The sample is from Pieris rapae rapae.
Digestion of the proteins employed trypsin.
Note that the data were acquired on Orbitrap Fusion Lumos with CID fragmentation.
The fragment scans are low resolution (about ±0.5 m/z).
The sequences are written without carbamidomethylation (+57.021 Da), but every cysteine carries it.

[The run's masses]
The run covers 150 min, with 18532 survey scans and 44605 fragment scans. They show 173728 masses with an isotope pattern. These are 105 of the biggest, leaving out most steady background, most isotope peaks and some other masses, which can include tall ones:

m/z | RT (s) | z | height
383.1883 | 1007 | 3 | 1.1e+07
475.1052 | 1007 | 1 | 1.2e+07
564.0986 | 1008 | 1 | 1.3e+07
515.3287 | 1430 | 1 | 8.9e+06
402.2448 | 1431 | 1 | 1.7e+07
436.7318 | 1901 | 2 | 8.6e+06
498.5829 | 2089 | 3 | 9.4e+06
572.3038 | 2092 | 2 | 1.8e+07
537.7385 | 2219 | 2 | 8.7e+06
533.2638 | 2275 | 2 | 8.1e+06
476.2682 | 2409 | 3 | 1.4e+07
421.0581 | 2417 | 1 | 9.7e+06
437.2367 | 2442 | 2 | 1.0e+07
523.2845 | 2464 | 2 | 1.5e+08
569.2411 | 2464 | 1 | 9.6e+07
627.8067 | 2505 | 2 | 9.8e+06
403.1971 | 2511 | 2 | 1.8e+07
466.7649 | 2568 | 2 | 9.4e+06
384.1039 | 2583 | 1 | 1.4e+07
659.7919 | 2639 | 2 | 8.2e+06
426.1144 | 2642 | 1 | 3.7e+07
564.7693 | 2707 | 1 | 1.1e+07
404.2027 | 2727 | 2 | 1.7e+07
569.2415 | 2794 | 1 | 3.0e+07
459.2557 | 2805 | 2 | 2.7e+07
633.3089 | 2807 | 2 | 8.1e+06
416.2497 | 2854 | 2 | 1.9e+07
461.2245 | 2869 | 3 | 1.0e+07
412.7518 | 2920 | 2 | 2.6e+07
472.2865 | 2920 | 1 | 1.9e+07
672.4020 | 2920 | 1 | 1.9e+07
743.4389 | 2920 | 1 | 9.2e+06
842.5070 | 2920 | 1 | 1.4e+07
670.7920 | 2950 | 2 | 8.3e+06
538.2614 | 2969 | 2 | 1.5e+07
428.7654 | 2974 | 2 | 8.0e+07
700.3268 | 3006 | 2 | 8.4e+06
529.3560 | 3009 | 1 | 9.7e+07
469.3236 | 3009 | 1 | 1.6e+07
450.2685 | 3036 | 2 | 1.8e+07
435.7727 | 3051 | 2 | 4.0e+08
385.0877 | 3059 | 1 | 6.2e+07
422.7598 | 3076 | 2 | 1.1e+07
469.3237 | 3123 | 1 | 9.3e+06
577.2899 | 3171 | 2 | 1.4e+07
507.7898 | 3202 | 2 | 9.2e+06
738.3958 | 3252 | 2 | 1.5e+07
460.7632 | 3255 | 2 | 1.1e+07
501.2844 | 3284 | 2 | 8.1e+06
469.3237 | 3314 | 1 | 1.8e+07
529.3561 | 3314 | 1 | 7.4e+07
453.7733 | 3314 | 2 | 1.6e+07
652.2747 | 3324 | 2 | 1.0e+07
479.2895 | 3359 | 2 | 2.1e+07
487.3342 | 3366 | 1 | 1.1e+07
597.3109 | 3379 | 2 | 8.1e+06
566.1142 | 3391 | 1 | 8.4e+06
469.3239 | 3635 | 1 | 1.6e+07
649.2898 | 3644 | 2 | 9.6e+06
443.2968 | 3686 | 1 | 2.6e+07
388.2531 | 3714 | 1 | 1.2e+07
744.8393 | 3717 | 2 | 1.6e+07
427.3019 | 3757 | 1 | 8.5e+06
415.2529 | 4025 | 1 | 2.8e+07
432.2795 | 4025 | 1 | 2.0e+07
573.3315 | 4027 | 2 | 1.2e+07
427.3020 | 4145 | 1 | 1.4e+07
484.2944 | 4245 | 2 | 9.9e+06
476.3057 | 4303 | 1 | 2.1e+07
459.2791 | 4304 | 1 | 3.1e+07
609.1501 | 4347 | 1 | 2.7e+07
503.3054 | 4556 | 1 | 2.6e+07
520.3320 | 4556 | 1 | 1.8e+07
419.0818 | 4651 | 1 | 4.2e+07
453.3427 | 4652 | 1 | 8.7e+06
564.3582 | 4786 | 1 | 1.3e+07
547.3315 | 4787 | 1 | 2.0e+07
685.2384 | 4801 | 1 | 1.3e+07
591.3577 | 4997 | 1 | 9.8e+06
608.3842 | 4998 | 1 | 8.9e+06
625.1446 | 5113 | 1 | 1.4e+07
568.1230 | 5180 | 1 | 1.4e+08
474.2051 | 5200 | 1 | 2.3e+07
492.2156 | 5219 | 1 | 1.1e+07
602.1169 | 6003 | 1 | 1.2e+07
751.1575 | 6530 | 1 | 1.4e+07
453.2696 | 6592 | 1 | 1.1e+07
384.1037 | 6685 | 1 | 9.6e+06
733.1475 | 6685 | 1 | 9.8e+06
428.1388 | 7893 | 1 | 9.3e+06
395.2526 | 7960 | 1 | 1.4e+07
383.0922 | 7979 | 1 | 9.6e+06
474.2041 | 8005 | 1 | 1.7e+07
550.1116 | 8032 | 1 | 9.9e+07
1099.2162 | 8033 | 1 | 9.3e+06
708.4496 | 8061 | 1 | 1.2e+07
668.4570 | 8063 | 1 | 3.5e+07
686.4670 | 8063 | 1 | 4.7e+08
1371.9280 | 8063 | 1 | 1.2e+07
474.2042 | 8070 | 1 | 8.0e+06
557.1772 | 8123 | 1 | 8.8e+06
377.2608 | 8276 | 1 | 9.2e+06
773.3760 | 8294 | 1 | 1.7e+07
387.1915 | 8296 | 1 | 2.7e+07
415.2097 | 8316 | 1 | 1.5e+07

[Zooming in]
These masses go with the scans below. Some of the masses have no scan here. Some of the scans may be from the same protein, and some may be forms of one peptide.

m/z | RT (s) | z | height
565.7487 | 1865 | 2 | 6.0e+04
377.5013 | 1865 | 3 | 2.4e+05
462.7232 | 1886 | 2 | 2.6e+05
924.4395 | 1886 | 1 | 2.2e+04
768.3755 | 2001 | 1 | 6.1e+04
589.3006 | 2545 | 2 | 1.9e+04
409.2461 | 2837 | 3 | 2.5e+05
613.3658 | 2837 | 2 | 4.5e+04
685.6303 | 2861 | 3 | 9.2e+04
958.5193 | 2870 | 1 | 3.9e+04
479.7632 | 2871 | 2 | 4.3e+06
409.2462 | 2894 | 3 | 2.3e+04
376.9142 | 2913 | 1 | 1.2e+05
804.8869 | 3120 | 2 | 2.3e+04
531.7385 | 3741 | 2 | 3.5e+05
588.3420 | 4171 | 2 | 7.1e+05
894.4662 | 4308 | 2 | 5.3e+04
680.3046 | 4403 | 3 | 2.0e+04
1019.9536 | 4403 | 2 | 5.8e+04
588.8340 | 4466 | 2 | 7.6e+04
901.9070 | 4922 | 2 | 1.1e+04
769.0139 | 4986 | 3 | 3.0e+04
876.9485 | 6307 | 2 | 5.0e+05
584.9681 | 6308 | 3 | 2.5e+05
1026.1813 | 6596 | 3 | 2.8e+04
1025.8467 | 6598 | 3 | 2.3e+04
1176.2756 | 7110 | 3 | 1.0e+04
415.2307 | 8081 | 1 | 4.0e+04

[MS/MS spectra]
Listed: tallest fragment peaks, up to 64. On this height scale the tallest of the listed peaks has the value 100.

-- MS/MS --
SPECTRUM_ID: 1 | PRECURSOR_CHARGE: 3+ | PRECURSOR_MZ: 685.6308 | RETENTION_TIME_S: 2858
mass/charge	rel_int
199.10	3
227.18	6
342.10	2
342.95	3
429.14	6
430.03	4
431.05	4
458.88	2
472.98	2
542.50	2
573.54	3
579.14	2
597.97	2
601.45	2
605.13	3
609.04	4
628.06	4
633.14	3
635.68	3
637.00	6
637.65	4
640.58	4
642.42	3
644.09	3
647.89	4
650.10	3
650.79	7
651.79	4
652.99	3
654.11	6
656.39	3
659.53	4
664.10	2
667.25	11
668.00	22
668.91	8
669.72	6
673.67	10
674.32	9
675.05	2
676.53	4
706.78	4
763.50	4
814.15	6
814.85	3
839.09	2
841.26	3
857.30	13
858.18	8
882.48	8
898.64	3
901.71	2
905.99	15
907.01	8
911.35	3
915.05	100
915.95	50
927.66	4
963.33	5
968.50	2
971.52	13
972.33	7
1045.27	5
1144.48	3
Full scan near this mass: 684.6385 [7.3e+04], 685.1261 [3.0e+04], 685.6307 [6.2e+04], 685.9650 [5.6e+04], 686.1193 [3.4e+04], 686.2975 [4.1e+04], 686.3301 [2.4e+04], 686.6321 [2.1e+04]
Matched peaks:
a2 199.10
b2 227.18
b3 342.10
b4 429.14
y12++ 763.50
y14++ 857.30
y15-H2O++ 905.99
y15++ 915.05
y16++ 971.52
Leading candidate: LLDSTNCSEHEGELYCK
Reliability: strong, 85%
Source protein: LIM zinc-binding domain-containing protein (PIBRA_LOCUS9709, A0A9P0TL10, Pieris brassicae)

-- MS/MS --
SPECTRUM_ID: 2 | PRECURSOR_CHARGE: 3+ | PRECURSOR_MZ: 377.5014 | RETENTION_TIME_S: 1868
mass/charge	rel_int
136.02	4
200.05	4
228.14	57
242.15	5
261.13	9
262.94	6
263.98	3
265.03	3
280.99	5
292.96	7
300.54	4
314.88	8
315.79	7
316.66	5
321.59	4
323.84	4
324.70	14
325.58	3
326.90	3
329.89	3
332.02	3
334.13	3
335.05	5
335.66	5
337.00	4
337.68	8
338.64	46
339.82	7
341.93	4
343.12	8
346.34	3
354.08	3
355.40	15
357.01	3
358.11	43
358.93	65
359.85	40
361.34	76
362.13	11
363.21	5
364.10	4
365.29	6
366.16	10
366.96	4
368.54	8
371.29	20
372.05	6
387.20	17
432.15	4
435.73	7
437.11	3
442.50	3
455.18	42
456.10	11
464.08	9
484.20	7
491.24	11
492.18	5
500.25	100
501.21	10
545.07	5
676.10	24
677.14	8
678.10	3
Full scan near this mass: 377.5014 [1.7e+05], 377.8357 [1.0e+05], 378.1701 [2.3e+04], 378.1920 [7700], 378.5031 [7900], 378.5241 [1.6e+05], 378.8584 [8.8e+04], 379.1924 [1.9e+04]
Matched peaks:
Y immonium 136.02
y5++ 228.14
y3 261.13
b5++ 338.64
y4 358.11
b6++ 387.20
y5 455.18
y5 isotope 456.10
b8++ 464.08
y9-H2O++ 491.24
y9++ 500.25
b5 676.10
b5 isotope 677.14
Leading candidate: MDHYEPPGGK
Reliability: very strong, 99%
Source protein: Uncharacterized protein (PIBRA_LOCUS3672, A0A9P0TEK3, Pieris brassicae)

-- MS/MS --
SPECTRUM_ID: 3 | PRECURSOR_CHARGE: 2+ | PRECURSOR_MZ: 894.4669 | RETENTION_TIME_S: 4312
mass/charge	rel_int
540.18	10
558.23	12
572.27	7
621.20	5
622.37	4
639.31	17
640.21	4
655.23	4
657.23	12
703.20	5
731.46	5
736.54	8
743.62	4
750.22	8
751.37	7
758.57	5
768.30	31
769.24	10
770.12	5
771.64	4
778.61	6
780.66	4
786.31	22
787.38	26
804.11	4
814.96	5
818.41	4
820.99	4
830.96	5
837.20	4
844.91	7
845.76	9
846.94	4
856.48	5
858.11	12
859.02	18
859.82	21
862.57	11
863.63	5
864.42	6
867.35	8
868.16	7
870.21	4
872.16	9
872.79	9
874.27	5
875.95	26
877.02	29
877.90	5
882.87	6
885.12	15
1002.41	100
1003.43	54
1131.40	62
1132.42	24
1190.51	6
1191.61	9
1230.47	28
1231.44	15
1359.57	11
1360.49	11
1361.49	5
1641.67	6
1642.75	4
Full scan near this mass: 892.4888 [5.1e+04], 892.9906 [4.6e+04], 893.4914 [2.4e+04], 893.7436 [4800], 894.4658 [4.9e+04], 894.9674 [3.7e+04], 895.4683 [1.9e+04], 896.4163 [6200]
Matched peaks:
b5-H2O 540.18
b5 558.23
b6-H2O 639.31
b6 657.23
y6 703.20
b7-H2O 768.30
b7-H2O isotope 769.24
b7 786.31
y14++ 787.38
y7 818.41
p-H2O++ 885.12
y9 1002.41
y9 isotope 1003.43
y10 1131.40
y10 isotope 1132.42
y11 1230.47
y11 isotope 1231.44
y12 1359.57
y12 isotope 1360.49
b15 1641.67
b15 isotope 1642.75
Leading candidate: TITLEVEPSDTIENVK
Reliability: very strong, 99%
Source protein: Ubiquitin-like domain-containing protein (PIBRA_LOCUS3901, A0A9P0TE24, Pieris brassicae)

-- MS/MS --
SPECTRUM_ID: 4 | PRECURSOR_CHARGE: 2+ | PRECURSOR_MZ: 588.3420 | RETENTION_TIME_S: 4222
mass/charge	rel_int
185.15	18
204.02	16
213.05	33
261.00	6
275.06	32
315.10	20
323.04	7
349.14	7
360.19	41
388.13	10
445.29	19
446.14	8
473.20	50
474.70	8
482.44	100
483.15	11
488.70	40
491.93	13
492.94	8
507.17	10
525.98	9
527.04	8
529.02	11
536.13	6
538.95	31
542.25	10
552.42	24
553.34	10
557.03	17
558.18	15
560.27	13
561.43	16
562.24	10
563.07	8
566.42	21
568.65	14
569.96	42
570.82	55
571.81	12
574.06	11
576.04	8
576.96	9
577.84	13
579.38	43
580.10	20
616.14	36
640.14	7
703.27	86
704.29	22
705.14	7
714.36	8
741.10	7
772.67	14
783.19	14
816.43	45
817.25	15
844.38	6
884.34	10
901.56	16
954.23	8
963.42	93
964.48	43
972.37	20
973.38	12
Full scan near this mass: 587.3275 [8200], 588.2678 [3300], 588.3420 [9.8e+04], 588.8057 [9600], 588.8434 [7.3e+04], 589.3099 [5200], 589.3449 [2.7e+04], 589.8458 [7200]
Matched peaks:
a2 185.15
y2 204.02
b2 213.05
y3 275.06
b3 360.19
y4 388.13
a4 445.29
b4 473.20
y9++ 482.44
y10++ 538.95
b5-H2O 542.25
b5 560.27
p-H2O++ 579.38
y6 616.14
y7 703.27
y7 isotope 704.29
y8 816.43
y8 isotope 817.25
b8-NH3 884.34
y9 963.42
y9 isotope 964.48
b9 972.37
b9 isotope 973.38
Leading candidate: VLFLSNNIAGK
Reliability: very strong, 99%
Source protein: Uncharacterized protein (PIBRA_LOCUS3672, A0A9P0TEK3, Pieris brassicae)

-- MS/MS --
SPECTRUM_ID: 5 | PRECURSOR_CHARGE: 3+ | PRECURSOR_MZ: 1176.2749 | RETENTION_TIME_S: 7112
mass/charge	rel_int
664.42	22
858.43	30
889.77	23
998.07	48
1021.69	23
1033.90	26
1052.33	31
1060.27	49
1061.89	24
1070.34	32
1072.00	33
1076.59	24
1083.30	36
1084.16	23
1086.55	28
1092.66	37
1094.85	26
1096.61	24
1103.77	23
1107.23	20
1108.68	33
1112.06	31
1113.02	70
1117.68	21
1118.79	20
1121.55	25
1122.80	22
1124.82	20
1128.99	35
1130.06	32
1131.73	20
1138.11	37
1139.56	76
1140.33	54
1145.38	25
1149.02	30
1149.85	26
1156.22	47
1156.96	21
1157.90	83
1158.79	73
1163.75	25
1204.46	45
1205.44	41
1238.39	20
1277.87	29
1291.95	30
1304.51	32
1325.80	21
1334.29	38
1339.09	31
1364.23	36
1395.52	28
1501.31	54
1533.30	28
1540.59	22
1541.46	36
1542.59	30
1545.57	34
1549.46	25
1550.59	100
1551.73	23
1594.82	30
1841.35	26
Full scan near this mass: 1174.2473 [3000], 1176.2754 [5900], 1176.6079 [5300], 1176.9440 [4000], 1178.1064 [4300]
Matched peaks:
y7 858.43
y9 1060.27
y21-H2O++ 1107.23
b21++ 1112.06
y22-H2O++ 1163.75
y11 1204.46
y11 isotope 1205.44
b12-H2O 1277.87
b26-H2O++ 1325.80
y25++ 1339.09
y26++ 1395.52
y28++ 1501.31
b30++ 1545.57
b15 1594.82
Leading candidate: IQSVPLVIGQFLEAVDQNTGIVGSTTGSNYYVR selected as M+1
Reliability: very weak, 20%
Other possibilities: IQSVPLVIGQFLEAVDQNTGIVGSTTGSN[Deamidated]YYVR (very weak, 15%); IQSVPLVIGQFLEAVDQN[Deamidated]TGIVGSTTGSNYYVR (very weak, 15%); IQSVPLVIGQFLEAVDQ[Deamidated]NTGIVGSTTGSNYYVR (very weak, 5%)
Source protein: 26S proteasome regulatory subunit 6B (PIBRA_LOCUS10779, A0A9P0TLV5, Pieris brassicae), if the peptide is right

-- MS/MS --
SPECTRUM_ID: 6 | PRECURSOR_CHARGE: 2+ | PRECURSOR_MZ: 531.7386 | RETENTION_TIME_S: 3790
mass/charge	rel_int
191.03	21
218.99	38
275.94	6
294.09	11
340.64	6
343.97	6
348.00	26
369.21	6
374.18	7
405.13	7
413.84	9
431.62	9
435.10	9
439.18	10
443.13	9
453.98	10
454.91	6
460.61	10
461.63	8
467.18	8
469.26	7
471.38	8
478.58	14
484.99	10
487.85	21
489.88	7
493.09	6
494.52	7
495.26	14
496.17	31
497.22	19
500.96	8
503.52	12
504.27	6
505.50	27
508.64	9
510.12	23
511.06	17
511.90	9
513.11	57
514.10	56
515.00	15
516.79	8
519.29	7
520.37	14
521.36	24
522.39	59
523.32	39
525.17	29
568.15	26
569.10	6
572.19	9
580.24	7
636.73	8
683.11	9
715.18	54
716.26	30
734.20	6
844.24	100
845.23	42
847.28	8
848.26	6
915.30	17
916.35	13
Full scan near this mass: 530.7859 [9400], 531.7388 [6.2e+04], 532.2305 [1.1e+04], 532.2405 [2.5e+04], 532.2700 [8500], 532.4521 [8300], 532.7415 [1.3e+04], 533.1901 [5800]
Matched peaks:
a2 191.03
b2 218.99
y2 294.09
b3 348.00
y3 453.98
a4 467.18
b4 495.26
p-H2O++ 522.39
y4 568.15
y4 isotope 569.10
y5 715.18
y5 isotope 716.26
y6 844.24
y6 isotope 845.23
y7 915.30
Leading candidate: FAEFNCFK
Reliability: very strong, 99%
Source protein: Uncharacterized protein (PMACD_LOCUS6219, A0A821RDE9, Pieris macdunnoughi)

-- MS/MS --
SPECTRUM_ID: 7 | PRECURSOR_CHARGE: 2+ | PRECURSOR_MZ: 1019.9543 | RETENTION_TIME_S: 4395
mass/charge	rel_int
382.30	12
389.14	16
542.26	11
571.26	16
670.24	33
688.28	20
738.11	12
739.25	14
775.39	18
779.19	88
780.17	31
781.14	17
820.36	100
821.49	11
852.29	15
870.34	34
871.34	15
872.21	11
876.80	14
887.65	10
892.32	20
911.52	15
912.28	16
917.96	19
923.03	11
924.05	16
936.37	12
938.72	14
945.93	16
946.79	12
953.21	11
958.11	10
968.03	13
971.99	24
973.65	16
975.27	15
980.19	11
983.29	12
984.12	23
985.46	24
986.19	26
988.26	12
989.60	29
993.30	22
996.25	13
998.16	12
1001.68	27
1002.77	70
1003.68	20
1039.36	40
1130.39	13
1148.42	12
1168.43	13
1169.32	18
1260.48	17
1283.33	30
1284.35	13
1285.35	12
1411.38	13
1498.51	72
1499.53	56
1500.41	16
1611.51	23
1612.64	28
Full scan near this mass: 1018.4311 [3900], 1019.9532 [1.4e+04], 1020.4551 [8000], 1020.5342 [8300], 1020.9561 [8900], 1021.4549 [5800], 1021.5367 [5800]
Matched peaks:
b7-NH3 739.25
y6 779.19
y6 isotope 780.17
y7 892.32
b9-NH3 983.29
y8 1039.36
b10-NH3 1130.39
y9 1168.43
b11 1260.48
y10 1283.33
y10 isotope 1284.35
y11 1411.38
y12 1498.51
y12 isotope 1499.53
y13 1611.51
y13 isotope 1612.64
Leading candidate: EANILSQDEFICEEGER
Reliability: very strong, 99%
Source protein: Uncharacterized protein (PIBRA_LOCUS3672, A0A9P0TEK3, Pieris brassicae)

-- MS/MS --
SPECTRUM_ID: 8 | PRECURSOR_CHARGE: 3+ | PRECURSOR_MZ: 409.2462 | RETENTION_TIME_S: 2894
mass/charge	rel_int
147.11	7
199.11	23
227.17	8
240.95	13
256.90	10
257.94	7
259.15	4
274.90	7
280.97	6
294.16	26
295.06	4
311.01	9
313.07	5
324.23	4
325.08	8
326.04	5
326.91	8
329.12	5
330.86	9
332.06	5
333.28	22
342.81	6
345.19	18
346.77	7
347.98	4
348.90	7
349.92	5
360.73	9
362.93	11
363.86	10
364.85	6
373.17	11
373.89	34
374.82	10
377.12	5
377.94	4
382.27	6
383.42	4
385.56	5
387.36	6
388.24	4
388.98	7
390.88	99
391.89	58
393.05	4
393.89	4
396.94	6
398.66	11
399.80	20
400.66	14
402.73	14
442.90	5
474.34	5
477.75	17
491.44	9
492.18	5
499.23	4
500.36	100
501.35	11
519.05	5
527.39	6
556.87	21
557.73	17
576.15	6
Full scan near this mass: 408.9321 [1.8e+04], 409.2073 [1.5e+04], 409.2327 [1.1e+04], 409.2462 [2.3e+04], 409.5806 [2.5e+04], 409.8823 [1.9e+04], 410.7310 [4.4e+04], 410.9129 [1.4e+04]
Matched peaks:
y1 147.11
b2 or y2-NH3 227.17
b5 or y9++ 500.36
y10++ 556.87
Leading candidate: LIDTGNIVRPK
Reliability: strong, 95%
Source protein: Uncharacterized protein (PIBRA_LOCUS3672, A0A9P0TEK3, Pieris brassicae)

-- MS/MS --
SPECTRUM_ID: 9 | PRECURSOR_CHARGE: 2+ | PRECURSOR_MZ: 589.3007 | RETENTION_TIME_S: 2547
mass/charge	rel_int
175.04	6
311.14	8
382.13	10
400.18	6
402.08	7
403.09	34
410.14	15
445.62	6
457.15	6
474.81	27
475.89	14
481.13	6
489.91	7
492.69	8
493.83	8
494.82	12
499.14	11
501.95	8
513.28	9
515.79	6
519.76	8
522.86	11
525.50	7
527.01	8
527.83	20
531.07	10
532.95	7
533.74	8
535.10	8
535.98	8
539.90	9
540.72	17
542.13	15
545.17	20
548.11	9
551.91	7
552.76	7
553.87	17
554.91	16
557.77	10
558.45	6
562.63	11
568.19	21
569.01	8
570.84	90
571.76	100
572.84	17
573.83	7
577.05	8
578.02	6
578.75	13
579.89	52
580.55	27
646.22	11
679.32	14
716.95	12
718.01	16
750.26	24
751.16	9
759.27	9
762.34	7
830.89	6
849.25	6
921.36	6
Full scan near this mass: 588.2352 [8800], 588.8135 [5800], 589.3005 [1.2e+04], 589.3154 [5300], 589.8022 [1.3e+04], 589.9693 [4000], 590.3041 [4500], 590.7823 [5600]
Matched peaks:
y1 175.04
b3-H2O 311.14
a4 400.18
y3 402.08
b4-H2O 410.14
b5-H2O 481.13
b5 499.14
y4-NH3 548.11
p-H2O++ 579.89
y5 679.32
y6 750.26
y6 isotope 751.16
b7-NH3 759.27
y7 849.25
Leading candidate: EQAVANYVQR
Reliability: moderate, 80%
Source protein: Uncharacterized protein (PMACD_LOCUS325, A0A821L4P9, Pieris macdunnoughi), if the peptide is right

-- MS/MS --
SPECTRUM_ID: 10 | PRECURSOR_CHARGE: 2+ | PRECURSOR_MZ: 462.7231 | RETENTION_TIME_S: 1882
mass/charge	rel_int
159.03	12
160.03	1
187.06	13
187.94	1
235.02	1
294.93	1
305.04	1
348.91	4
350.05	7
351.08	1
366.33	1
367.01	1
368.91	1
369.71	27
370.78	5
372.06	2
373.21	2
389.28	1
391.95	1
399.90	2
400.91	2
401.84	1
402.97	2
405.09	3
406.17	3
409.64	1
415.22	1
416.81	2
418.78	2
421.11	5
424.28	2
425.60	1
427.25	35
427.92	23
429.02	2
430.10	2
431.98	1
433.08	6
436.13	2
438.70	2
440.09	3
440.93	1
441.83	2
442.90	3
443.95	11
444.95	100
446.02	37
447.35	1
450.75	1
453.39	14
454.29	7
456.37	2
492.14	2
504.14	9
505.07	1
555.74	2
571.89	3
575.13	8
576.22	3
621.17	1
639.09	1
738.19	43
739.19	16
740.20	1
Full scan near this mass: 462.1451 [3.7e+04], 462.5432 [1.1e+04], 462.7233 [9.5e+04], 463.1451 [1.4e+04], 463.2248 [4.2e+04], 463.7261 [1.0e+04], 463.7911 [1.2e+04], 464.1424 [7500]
Matched peaks:
a2 159.03
b2 187.06
b3 350.05
b3 isotope 351.08
y6++ 369.71
b4 421.11
y3 433.08
p-H2O++ 453.39
y4 504.14
y4 isotope 505.07
y5 575.13
y5 isotope 576.22
y6 738.19
y6 isotope 739.19
Leading candidate: SVYAAEER
Reliability: very strong, 98%
Source protein: LIM zinc-binding domain-containing protein (PIBRA_LOCUS9709, A0A9P0TL10, Pieris brassicae)

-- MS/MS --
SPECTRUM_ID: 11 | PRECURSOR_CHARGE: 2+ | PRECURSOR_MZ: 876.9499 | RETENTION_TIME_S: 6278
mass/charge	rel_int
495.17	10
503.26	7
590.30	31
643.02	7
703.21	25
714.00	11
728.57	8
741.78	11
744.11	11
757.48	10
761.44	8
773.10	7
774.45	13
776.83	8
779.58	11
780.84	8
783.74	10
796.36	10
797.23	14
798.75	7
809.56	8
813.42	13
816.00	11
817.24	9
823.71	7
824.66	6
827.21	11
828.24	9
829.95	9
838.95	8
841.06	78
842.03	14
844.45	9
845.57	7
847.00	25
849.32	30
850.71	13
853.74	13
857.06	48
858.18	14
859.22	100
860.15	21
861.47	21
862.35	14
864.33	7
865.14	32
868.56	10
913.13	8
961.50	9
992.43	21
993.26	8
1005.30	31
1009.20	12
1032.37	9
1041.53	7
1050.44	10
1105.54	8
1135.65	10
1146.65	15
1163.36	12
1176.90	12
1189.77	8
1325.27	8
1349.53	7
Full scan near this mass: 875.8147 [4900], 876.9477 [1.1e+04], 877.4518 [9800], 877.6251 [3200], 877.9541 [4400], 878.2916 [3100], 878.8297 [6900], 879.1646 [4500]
Matched peaks:
y4 503.26
y5 590.30
y6 703.21
b7 761.44
y7 774.45
y8-NH3 844.45
y8 861.47
y8 isotope 862.35
a8 864.33
b9-H2O 961.50
y9 992.43
y9 isotope 993.26
b10-H2O 1032.37
b10 1050.44
y10 1105.54
b11 1163.36
Leading candidate: GLAYNEIMSALSNTLR
Reliability: strong, 90%
Source protein: Uncharacterized protein (PMACD_LOCUS7895, A0A821SMJ2, Pieris macdunnoughi)

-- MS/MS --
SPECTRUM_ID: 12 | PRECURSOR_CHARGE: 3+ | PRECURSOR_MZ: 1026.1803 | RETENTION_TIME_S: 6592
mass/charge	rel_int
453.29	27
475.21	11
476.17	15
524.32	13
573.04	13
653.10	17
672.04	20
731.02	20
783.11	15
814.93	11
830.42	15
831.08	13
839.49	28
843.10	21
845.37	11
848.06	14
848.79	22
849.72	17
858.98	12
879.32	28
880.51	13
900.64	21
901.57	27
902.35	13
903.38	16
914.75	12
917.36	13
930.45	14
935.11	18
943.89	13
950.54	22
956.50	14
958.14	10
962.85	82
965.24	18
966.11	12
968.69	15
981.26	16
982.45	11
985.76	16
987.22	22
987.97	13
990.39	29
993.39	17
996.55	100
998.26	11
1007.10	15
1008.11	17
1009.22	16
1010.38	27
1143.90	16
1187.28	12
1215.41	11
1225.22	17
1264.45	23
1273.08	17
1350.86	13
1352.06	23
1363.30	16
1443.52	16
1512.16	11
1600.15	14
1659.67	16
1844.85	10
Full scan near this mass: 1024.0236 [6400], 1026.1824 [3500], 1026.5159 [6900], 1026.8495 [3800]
Matched peaks:
y5 475.21
b17++ 830.42
y17++ 845.37
b28+++ 962.85
b29+++ 996.55
b10-H2O 1010.38
b23++ 1187.28
y25++ 1273.08
b26++ 1350.86
b28++ 1443.52
b17 1659.67
Leading candidate: ELGACPDIDGFLVGGASLKPEFVDIVNATA selected as M+1
Reliability: weak, 50%
Other possibilities: ELGACPDIDGFLVGGASLKPEFVDIVN[Deamidated]ATA (very weak, 5%)
Source protein: Triosephosphate isomerase (PIBRA_LOCUS4111, A0A9P0X9P1, Pieris brassicae), if the peptide is right

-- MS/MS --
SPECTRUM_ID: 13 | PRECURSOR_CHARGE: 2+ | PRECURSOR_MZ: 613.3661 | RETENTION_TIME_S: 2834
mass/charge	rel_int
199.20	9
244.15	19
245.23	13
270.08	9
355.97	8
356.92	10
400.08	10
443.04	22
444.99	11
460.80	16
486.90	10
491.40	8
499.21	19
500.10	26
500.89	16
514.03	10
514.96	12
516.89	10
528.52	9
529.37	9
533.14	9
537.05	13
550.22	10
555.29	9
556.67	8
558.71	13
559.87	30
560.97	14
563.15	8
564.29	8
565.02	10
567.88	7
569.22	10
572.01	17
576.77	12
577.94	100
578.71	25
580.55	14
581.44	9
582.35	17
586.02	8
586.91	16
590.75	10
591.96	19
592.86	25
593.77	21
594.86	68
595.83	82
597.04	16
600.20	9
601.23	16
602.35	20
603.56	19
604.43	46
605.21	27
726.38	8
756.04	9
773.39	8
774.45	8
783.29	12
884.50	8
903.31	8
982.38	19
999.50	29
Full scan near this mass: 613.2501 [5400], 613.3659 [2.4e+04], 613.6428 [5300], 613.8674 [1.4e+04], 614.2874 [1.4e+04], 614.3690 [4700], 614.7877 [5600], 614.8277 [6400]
Matched peaks:
a2 199.20
y2 244.15
y3 400.08
b4 443.04
y4 499.21
b5 500.10
y10++ 556.67
a6 586.02
p-H2O++ 604.43
y6 726.38
y7 783.29
y8 884.50
b9 or y9-NH3 982.38
y9 999.50
Leading candidate: LIDTGNIVRPK
Reliability: very strong, 99%
Source protein: Uncharacterized protein (PIBRA_LOCUS3672, A0A9P0TEK3, Pieris brassicae)

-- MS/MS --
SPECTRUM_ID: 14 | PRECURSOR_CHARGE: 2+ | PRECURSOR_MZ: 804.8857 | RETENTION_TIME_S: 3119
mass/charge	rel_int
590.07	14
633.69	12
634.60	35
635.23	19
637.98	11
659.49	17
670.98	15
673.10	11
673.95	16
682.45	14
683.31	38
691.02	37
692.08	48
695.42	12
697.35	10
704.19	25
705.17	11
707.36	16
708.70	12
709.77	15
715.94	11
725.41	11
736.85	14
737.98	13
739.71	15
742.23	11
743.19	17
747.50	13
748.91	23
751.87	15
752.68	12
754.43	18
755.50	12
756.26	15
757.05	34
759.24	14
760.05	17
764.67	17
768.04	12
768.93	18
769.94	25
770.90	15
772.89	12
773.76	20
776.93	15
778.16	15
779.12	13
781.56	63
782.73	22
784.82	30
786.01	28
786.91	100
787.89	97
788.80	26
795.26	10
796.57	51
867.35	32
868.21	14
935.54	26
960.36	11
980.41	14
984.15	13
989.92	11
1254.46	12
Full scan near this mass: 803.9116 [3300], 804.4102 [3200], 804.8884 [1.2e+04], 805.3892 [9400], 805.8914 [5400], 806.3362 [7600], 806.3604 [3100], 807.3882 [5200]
Matched peaks:
y11++ 692.08
y6 704.19
y6 isotope 705.17
b6-NH3 725.41
y7 867.35
y7 isotope 868.21
y8 980.41
y10 1254.46
Leading candidate: ILQNCLYNDQEAK
Reliability: weak, 60%
Source protein: Meiosis-specific nuclear structural protein 1 (PIBRA_LOCUS12168, A0A9P0TVS2, Pieris brassicae), if the peptide is right

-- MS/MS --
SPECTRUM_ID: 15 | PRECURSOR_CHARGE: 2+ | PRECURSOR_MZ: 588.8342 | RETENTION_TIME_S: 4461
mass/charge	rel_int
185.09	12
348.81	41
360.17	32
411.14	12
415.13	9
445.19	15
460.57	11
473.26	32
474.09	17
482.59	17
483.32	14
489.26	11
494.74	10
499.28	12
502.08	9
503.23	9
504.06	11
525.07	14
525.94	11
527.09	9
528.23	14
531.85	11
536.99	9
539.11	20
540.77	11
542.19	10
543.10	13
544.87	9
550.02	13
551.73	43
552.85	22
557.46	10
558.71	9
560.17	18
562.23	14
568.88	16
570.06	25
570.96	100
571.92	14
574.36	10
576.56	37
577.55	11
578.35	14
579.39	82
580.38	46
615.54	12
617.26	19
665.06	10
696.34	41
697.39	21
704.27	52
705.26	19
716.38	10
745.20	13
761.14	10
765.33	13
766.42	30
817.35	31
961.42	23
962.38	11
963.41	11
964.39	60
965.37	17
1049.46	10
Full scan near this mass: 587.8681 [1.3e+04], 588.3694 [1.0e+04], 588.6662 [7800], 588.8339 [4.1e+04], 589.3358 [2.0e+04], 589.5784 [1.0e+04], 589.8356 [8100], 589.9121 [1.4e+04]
Matched peaks:
a2 185.09
b3 360.17
a4 445.19
b4 473.26
y5 503.23
b5-H2O 542.19
p-H2O++ 579.39
y6 617.26
y7 704.27
y7 isotope 705.26
y8 817.35
y9 964.39
y9 isotope 965.37
Leading candidate: VLFLSNN[Deamidated]IAGK
Reliability: moderate, 65%
Other possibilities: VLFLSN[Deamidated]NIAGK (very weak, 30%)
Source protein: Uncharacterized protein (PIBRA_LOCUS3672, A0A9P0TEK3, Pieris brassicae)

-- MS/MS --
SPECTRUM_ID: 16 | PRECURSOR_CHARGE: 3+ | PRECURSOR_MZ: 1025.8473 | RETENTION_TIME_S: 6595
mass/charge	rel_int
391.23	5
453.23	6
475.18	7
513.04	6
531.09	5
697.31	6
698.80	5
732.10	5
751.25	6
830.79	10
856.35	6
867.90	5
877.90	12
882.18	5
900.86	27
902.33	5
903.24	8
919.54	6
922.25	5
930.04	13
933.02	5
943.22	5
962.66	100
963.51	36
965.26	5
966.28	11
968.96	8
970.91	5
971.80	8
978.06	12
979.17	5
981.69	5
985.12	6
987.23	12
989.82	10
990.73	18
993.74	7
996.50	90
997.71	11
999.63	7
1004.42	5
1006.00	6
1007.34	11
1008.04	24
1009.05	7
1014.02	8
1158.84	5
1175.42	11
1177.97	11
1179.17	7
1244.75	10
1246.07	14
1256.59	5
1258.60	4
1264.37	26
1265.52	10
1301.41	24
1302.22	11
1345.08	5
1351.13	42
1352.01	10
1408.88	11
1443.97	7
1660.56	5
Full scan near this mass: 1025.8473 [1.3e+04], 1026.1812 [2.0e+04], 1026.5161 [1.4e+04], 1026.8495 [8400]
Matched peaks:
y5 475.18
b5 531.09
b17++ 830.79
b8 856.35
b18-H2O++ 877.90
b20-H2O++ 990.73
b20++ 999.63
b11 or y11 1175.42
b23-H2O++ 1177.97
b24++ 1244.75
y25-H2O++ 1264.37
b25++ 1301.41
b26++ 1351.13
Leading candidate: ELGACPDIDGFLVGGASLKPEFVDIVNATA
Reliability: weak, 45%
Source protein: Triosephosphate isomerase (PIBRA_LOCUS4111, A0A9P0X9P1, Pieris brassicae), if the peptide is right

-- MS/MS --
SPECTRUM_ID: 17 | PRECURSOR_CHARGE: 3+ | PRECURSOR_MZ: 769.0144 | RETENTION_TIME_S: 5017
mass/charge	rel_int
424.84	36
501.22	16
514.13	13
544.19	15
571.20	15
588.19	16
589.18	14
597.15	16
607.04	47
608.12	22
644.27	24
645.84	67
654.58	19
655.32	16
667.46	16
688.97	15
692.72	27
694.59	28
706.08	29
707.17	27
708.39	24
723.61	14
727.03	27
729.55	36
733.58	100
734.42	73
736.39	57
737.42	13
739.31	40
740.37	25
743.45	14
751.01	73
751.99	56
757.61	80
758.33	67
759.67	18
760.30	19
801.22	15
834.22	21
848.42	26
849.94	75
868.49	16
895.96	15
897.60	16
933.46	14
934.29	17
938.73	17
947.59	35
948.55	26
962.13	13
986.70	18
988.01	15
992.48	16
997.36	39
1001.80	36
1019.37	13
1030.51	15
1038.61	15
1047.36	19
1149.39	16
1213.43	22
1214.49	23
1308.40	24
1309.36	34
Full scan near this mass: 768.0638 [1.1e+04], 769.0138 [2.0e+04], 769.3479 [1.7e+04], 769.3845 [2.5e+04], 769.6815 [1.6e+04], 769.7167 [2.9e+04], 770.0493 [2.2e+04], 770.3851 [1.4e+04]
Matched peaks:
y5 607.04
y5 isotope 608.12
b11-H2O++ 645.84
b11++ 654.58
y6 706.08
b12++ 736.39
y7 834.22
b14++ 849.94
b8 934.29
y15++ 947.59
b16++ 986.70
y8 997.36
b11 1308.40
Leading candidate: VLAQFEDMCTLYQVNCEGK
Reliability: strong, 90%
Source protein: Uncharacterized protein (PMACD_LOCUS6219, A0A821RDE9, Pieris macdunnoughi)

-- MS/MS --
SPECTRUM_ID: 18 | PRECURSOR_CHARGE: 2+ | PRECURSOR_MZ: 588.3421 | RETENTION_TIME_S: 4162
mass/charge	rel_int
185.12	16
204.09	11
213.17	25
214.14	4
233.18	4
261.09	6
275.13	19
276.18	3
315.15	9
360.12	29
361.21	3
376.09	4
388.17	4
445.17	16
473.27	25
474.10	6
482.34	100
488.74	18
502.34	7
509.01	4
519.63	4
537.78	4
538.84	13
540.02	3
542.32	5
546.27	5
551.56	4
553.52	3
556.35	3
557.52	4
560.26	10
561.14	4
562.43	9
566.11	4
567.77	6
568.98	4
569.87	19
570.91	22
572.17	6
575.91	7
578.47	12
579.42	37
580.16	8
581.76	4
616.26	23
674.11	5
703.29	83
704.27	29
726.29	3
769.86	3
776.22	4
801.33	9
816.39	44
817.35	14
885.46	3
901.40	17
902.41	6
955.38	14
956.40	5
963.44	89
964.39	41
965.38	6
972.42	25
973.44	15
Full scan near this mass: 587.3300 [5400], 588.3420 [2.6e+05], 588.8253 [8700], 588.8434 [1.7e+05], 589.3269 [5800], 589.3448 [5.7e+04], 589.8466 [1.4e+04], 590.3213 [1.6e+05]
The same precursor as scan 4. Shared peaks include that scan's y3, y4, y6, y7, y8, y9, y9++ and y10++.
Matched peaks:
a2 185.12
y2 204.09
b2 213.17
y3 275.13
b3 360.12
b3 isotope 361.21
y4 388.17
a4 445.17
b4 473.27
b4 isotope 474.10
y9++ 482.34
y5 502.34
y10++ 538.84
b5-H2O 542.32
b5 560.26
b5 isotope 561.14
p-H2O++ 579.42
y6 616.26
y7 703.29
y7 isotope 704.27
y8 816.39
y8 isotope 817.35
b8 901.40
b8 isotope 902.41
b9-NH3 955.38
b9-NH3 isotope 956.40
y9 963.44
y9 isotope 964.39
b9 972.42
b9 isotope 973.44
Leading candidate: VLFLSNNIAGK
Reliability: very strong, 99%
Source protein: Uncharacterized protein (PIBRA_LOCUS3672, A0A9P0TEK3, Pieris brassicae)

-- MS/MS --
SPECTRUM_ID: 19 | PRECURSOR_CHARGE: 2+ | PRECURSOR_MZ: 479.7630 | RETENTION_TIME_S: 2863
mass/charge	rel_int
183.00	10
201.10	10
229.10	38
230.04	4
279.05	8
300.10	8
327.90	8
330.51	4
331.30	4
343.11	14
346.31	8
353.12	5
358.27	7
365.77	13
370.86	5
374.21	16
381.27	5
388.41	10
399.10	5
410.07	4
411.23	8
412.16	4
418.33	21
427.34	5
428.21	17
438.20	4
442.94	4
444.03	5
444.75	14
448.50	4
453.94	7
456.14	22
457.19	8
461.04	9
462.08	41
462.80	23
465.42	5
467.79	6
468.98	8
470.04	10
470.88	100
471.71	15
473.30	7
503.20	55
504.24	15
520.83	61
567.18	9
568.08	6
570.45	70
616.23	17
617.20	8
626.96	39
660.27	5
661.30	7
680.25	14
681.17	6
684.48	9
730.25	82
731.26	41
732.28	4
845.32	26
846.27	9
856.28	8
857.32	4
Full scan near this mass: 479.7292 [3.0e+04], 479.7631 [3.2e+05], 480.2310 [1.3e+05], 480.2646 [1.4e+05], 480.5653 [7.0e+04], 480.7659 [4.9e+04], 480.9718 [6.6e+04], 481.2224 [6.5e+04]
Matched peaks:
a2 201.10
b2 229.10
b3 343.11
y6++ 365.77
y3 374.21
a4 428.21
b4-H2O 438.20
b4 456.14
b4 isotope 457.19
p-H2O++ 470.88
y4 503.20
y4 isotope 504.24
b5-H2O 567.18
y5 616.23
y5 isotope 617.20
y6 730.25
y6 isotope 731.26
y7 845.32
y7 isotope 846.27
Leading candidate: IDNIENLK
Reliability: strong, 95%
Source protein: a variant or close relative of Uncharacterized protein (PMACD_LOCUS7895, A0A821SMJ2, Pieris macdunnoughi)

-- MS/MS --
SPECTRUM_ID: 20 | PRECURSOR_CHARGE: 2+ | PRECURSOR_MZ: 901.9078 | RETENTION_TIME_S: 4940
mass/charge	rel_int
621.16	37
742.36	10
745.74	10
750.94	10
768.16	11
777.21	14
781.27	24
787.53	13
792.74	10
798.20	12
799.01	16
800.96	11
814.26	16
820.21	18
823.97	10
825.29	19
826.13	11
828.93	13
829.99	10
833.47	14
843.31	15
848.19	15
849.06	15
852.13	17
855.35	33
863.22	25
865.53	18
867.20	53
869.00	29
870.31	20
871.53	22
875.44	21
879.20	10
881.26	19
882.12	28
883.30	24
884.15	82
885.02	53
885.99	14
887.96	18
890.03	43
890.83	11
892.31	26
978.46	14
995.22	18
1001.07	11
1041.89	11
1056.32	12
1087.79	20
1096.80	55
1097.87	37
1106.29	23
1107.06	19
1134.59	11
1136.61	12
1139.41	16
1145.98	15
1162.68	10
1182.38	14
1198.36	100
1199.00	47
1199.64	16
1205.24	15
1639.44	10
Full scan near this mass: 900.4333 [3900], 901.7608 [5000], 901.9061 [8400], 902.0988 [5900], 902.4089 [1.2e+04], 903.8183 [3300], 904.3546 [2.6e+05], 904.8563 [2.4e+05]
Matched peaks:
y5 621.16
y13++ 823.97
y9 1106.29
b10 1182.38
Leading candidate: GVFMYVEENICEGQK
Reliability: strong, 90%
Source protein: Uncharacterized protein (PMACD_LOCUS6219, A0A821RDE9, Pieris macdunnoughi)

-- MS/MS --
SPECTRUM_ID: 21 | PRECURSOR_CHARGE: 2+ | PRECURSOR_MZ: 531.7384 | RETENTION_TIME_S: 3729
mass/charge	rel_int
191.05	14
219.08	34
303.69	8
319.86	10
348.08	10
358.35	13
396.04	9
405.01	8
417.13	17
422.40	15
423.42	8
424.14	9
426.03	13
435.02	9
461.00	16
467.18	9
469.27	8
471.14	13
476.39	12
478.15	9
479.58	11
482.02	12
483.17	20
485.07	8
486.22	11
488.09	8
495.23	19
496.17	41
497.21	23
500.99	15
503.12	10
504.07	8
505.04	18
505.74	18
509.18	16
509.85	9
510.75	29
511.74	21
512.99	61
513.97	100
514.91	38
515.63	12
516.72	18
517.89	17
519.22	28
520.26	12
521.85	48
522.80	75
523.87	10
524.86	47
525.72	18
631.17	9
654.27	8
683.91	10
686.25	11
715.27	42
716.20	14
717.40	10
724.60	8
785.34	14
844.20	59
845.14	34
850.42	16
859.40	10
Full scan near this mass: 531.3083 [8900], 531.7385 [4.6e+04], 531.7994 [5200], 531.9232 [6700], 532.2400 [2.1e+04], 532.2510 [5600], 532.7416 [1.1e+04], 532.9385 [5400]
The same precursor as scan 6. The peaks in common include that scan's b2, b3, b4, y5 and y6.
Matched peaks:
a2 191.05
b2 219.08
b3 348.08
y5++ 358.35
b4 495.23
p-H2O++ 522.80
y5 715.27
y5 isotope 716.20
y6 844.20
y6 isotope 845.14
Leading candidate: FAEFNCFK
Reliability: moderate, 70%
Source protein: Uncharacterized protein (PMACD_LOCUS6219, A0A821RDE9, Pieris macdunnoughi), if the peptide is right

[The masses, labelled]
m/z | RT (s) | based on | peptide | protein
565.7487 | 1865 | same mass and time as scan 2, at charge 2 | MDHYEPPGGK | Uncharacterized protein (A0A9P0TEK3)
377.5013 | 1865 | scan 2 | MDHYEPPGGK | Uncharacterized protein (A0A9P0TEK3)
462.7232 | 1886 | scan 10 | SVYAAEER | LIM zinc-binding domain-containing protein (A0A9P0TL10)
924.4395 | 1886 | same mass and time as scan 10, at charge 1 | SVYAAEER | LIM zinc-binding domain-containing protein (A0A9P0TL10)
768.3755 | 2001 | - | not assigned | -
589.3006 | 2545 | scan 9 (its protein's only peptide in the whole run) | EQAVANYVQR (uncertain) | Uncharacterized protein (A0A821L4P9), if the peptide is right (rests on one peptide)
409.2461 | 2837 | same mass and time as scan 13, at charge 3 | LIDTGNIVRPK | Uncharacterized protein (A0A9P0TEK3)
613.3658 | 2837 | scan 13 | LIDTGNIVRPK | Uncharacterized protein (A0A9P0TEK3)
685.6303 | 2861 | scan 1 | LLDSTNCSEHEGELYCK | LIM zinc-binding domain-containing protein (A0A9P0TL10)
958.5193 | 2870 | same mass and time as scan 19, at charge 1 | IDNIENLK | a variant or close relative of Uncharacterized protein (A0A821SMJ2)
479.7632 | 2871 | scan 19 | IDNIENLK | a variant or close relative of Uncharacterized protein (A0A821SMJ2)
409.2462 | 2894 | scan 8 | LIDTGNIVRPK | Uncharacterized protein (A0A9P0TEK3)
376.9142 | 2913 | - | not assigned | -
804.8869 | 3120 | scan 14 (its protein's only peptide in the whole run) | ILQNCLYNDQEAK (uncertain) | Meiosis-specific nuclear structural protein 1 (A0A9P0TVS2), if the peptide is right (rests on one peptide)
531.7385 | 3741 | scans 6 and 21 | FAEFNCFK | Uncharacterized protein (A0A821RDE9)
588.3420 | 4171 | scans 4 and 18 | VLFLSNNIAGK | Uncharacterized protein (A0A9P0TEK3)
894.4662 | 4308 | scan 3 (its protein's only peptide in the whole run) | TITLEVEPSDTIENVK | Ubiquitin-like domain-containing protein (A0A9P0TE24) (rests on one peptide)
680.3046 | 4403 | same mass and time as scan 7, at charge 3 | EANILSQDEFICEEGER | Uncharacterized protein (A0A9P0TEK3)
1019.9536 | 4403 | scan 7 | EANILSQDEFICEEGER | Uncharacterized protein (A0A9P0TEK3)
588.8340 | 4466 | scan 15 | VLFLSNN[Deamidated]IAGK (site uncertain) | Uncharacterized protein (A0A9P0TEK3)
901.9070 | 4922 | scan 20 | GVFMYVEENICEGQK | Uncharacterized protein (A0A821RDE9)
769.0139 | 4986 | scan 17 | VLAQFEDMCTLYQVNCEGK | Uncharacterized protein (A0A821RDE9)
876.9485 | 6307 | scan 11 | GLAYNEIMSALSNTLR | Uncharacterized protein (A0A821SMJ2)
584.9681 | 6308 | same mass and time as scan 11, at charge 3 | GLAYNEIMSALSNTLR | Uncharacterized protein (A0A821SMJ2)
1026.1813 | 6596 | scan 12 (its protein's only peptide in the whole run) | ELGACPDIDGFLVGGASLKPEFVDIVNATA selected as M+1 (uncertain) | Triosephosphate isomerase (A0A9P0X9P1), if the peptide is right (rests on one peptide)
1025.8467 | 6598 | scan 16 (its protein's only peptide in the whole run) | ELGACPDIDGFLVGGASLKPEFVDIVNATA (only a guess) | Triosephosphate isomerase (A0A9P0X9P1), if the peptide is right (rests on one peptide)
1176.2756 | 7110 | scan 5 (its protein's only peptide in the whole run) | IQSVPLVIGQFLEAVDQNTGIVGSTTGSNYYVR selected as M+1 (only a guess) | 26S proteasome regulatory subunit 6B (A0A9P0TLV5), if the peptide is right (rests on one peptide)
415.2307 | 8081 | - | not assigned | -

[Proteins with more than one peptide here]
- Scans 1 and 10: 2 peptides of LIM zinc-binding domain-containing protein (PIBRA_LOCUS9709, A0A9P0TL10, Pieris brassicae). These scans cover residues 17-24 and 44-60 of its 494 residues.
- Scans 2, 4, 7, 8, 13, 15 and 18: 4 peptides of Uncharacterized protein (PIBRA_LOCUS3672, A0A9P0TEK3, Pieris brassicae). These scans cover residues 90-100, 127-154 and 210-219 of its 251 residues.
- Scans 6, 17 and 20: 3 peptides of Uncharacterized protein (PMACD_LOCUS6219, A0A821RDE9, Pieris macdunnoughi). These scans cover residues 56-63 and 83-116 of its 134 residues. Scan 21 may belong here too.
- Scans 11 and 19: 2 peptides of Uncharacterized protein (PMACD_LOCUS7895, A0A821SMJ2, Pieris macdunnoughi) or of its close relatives.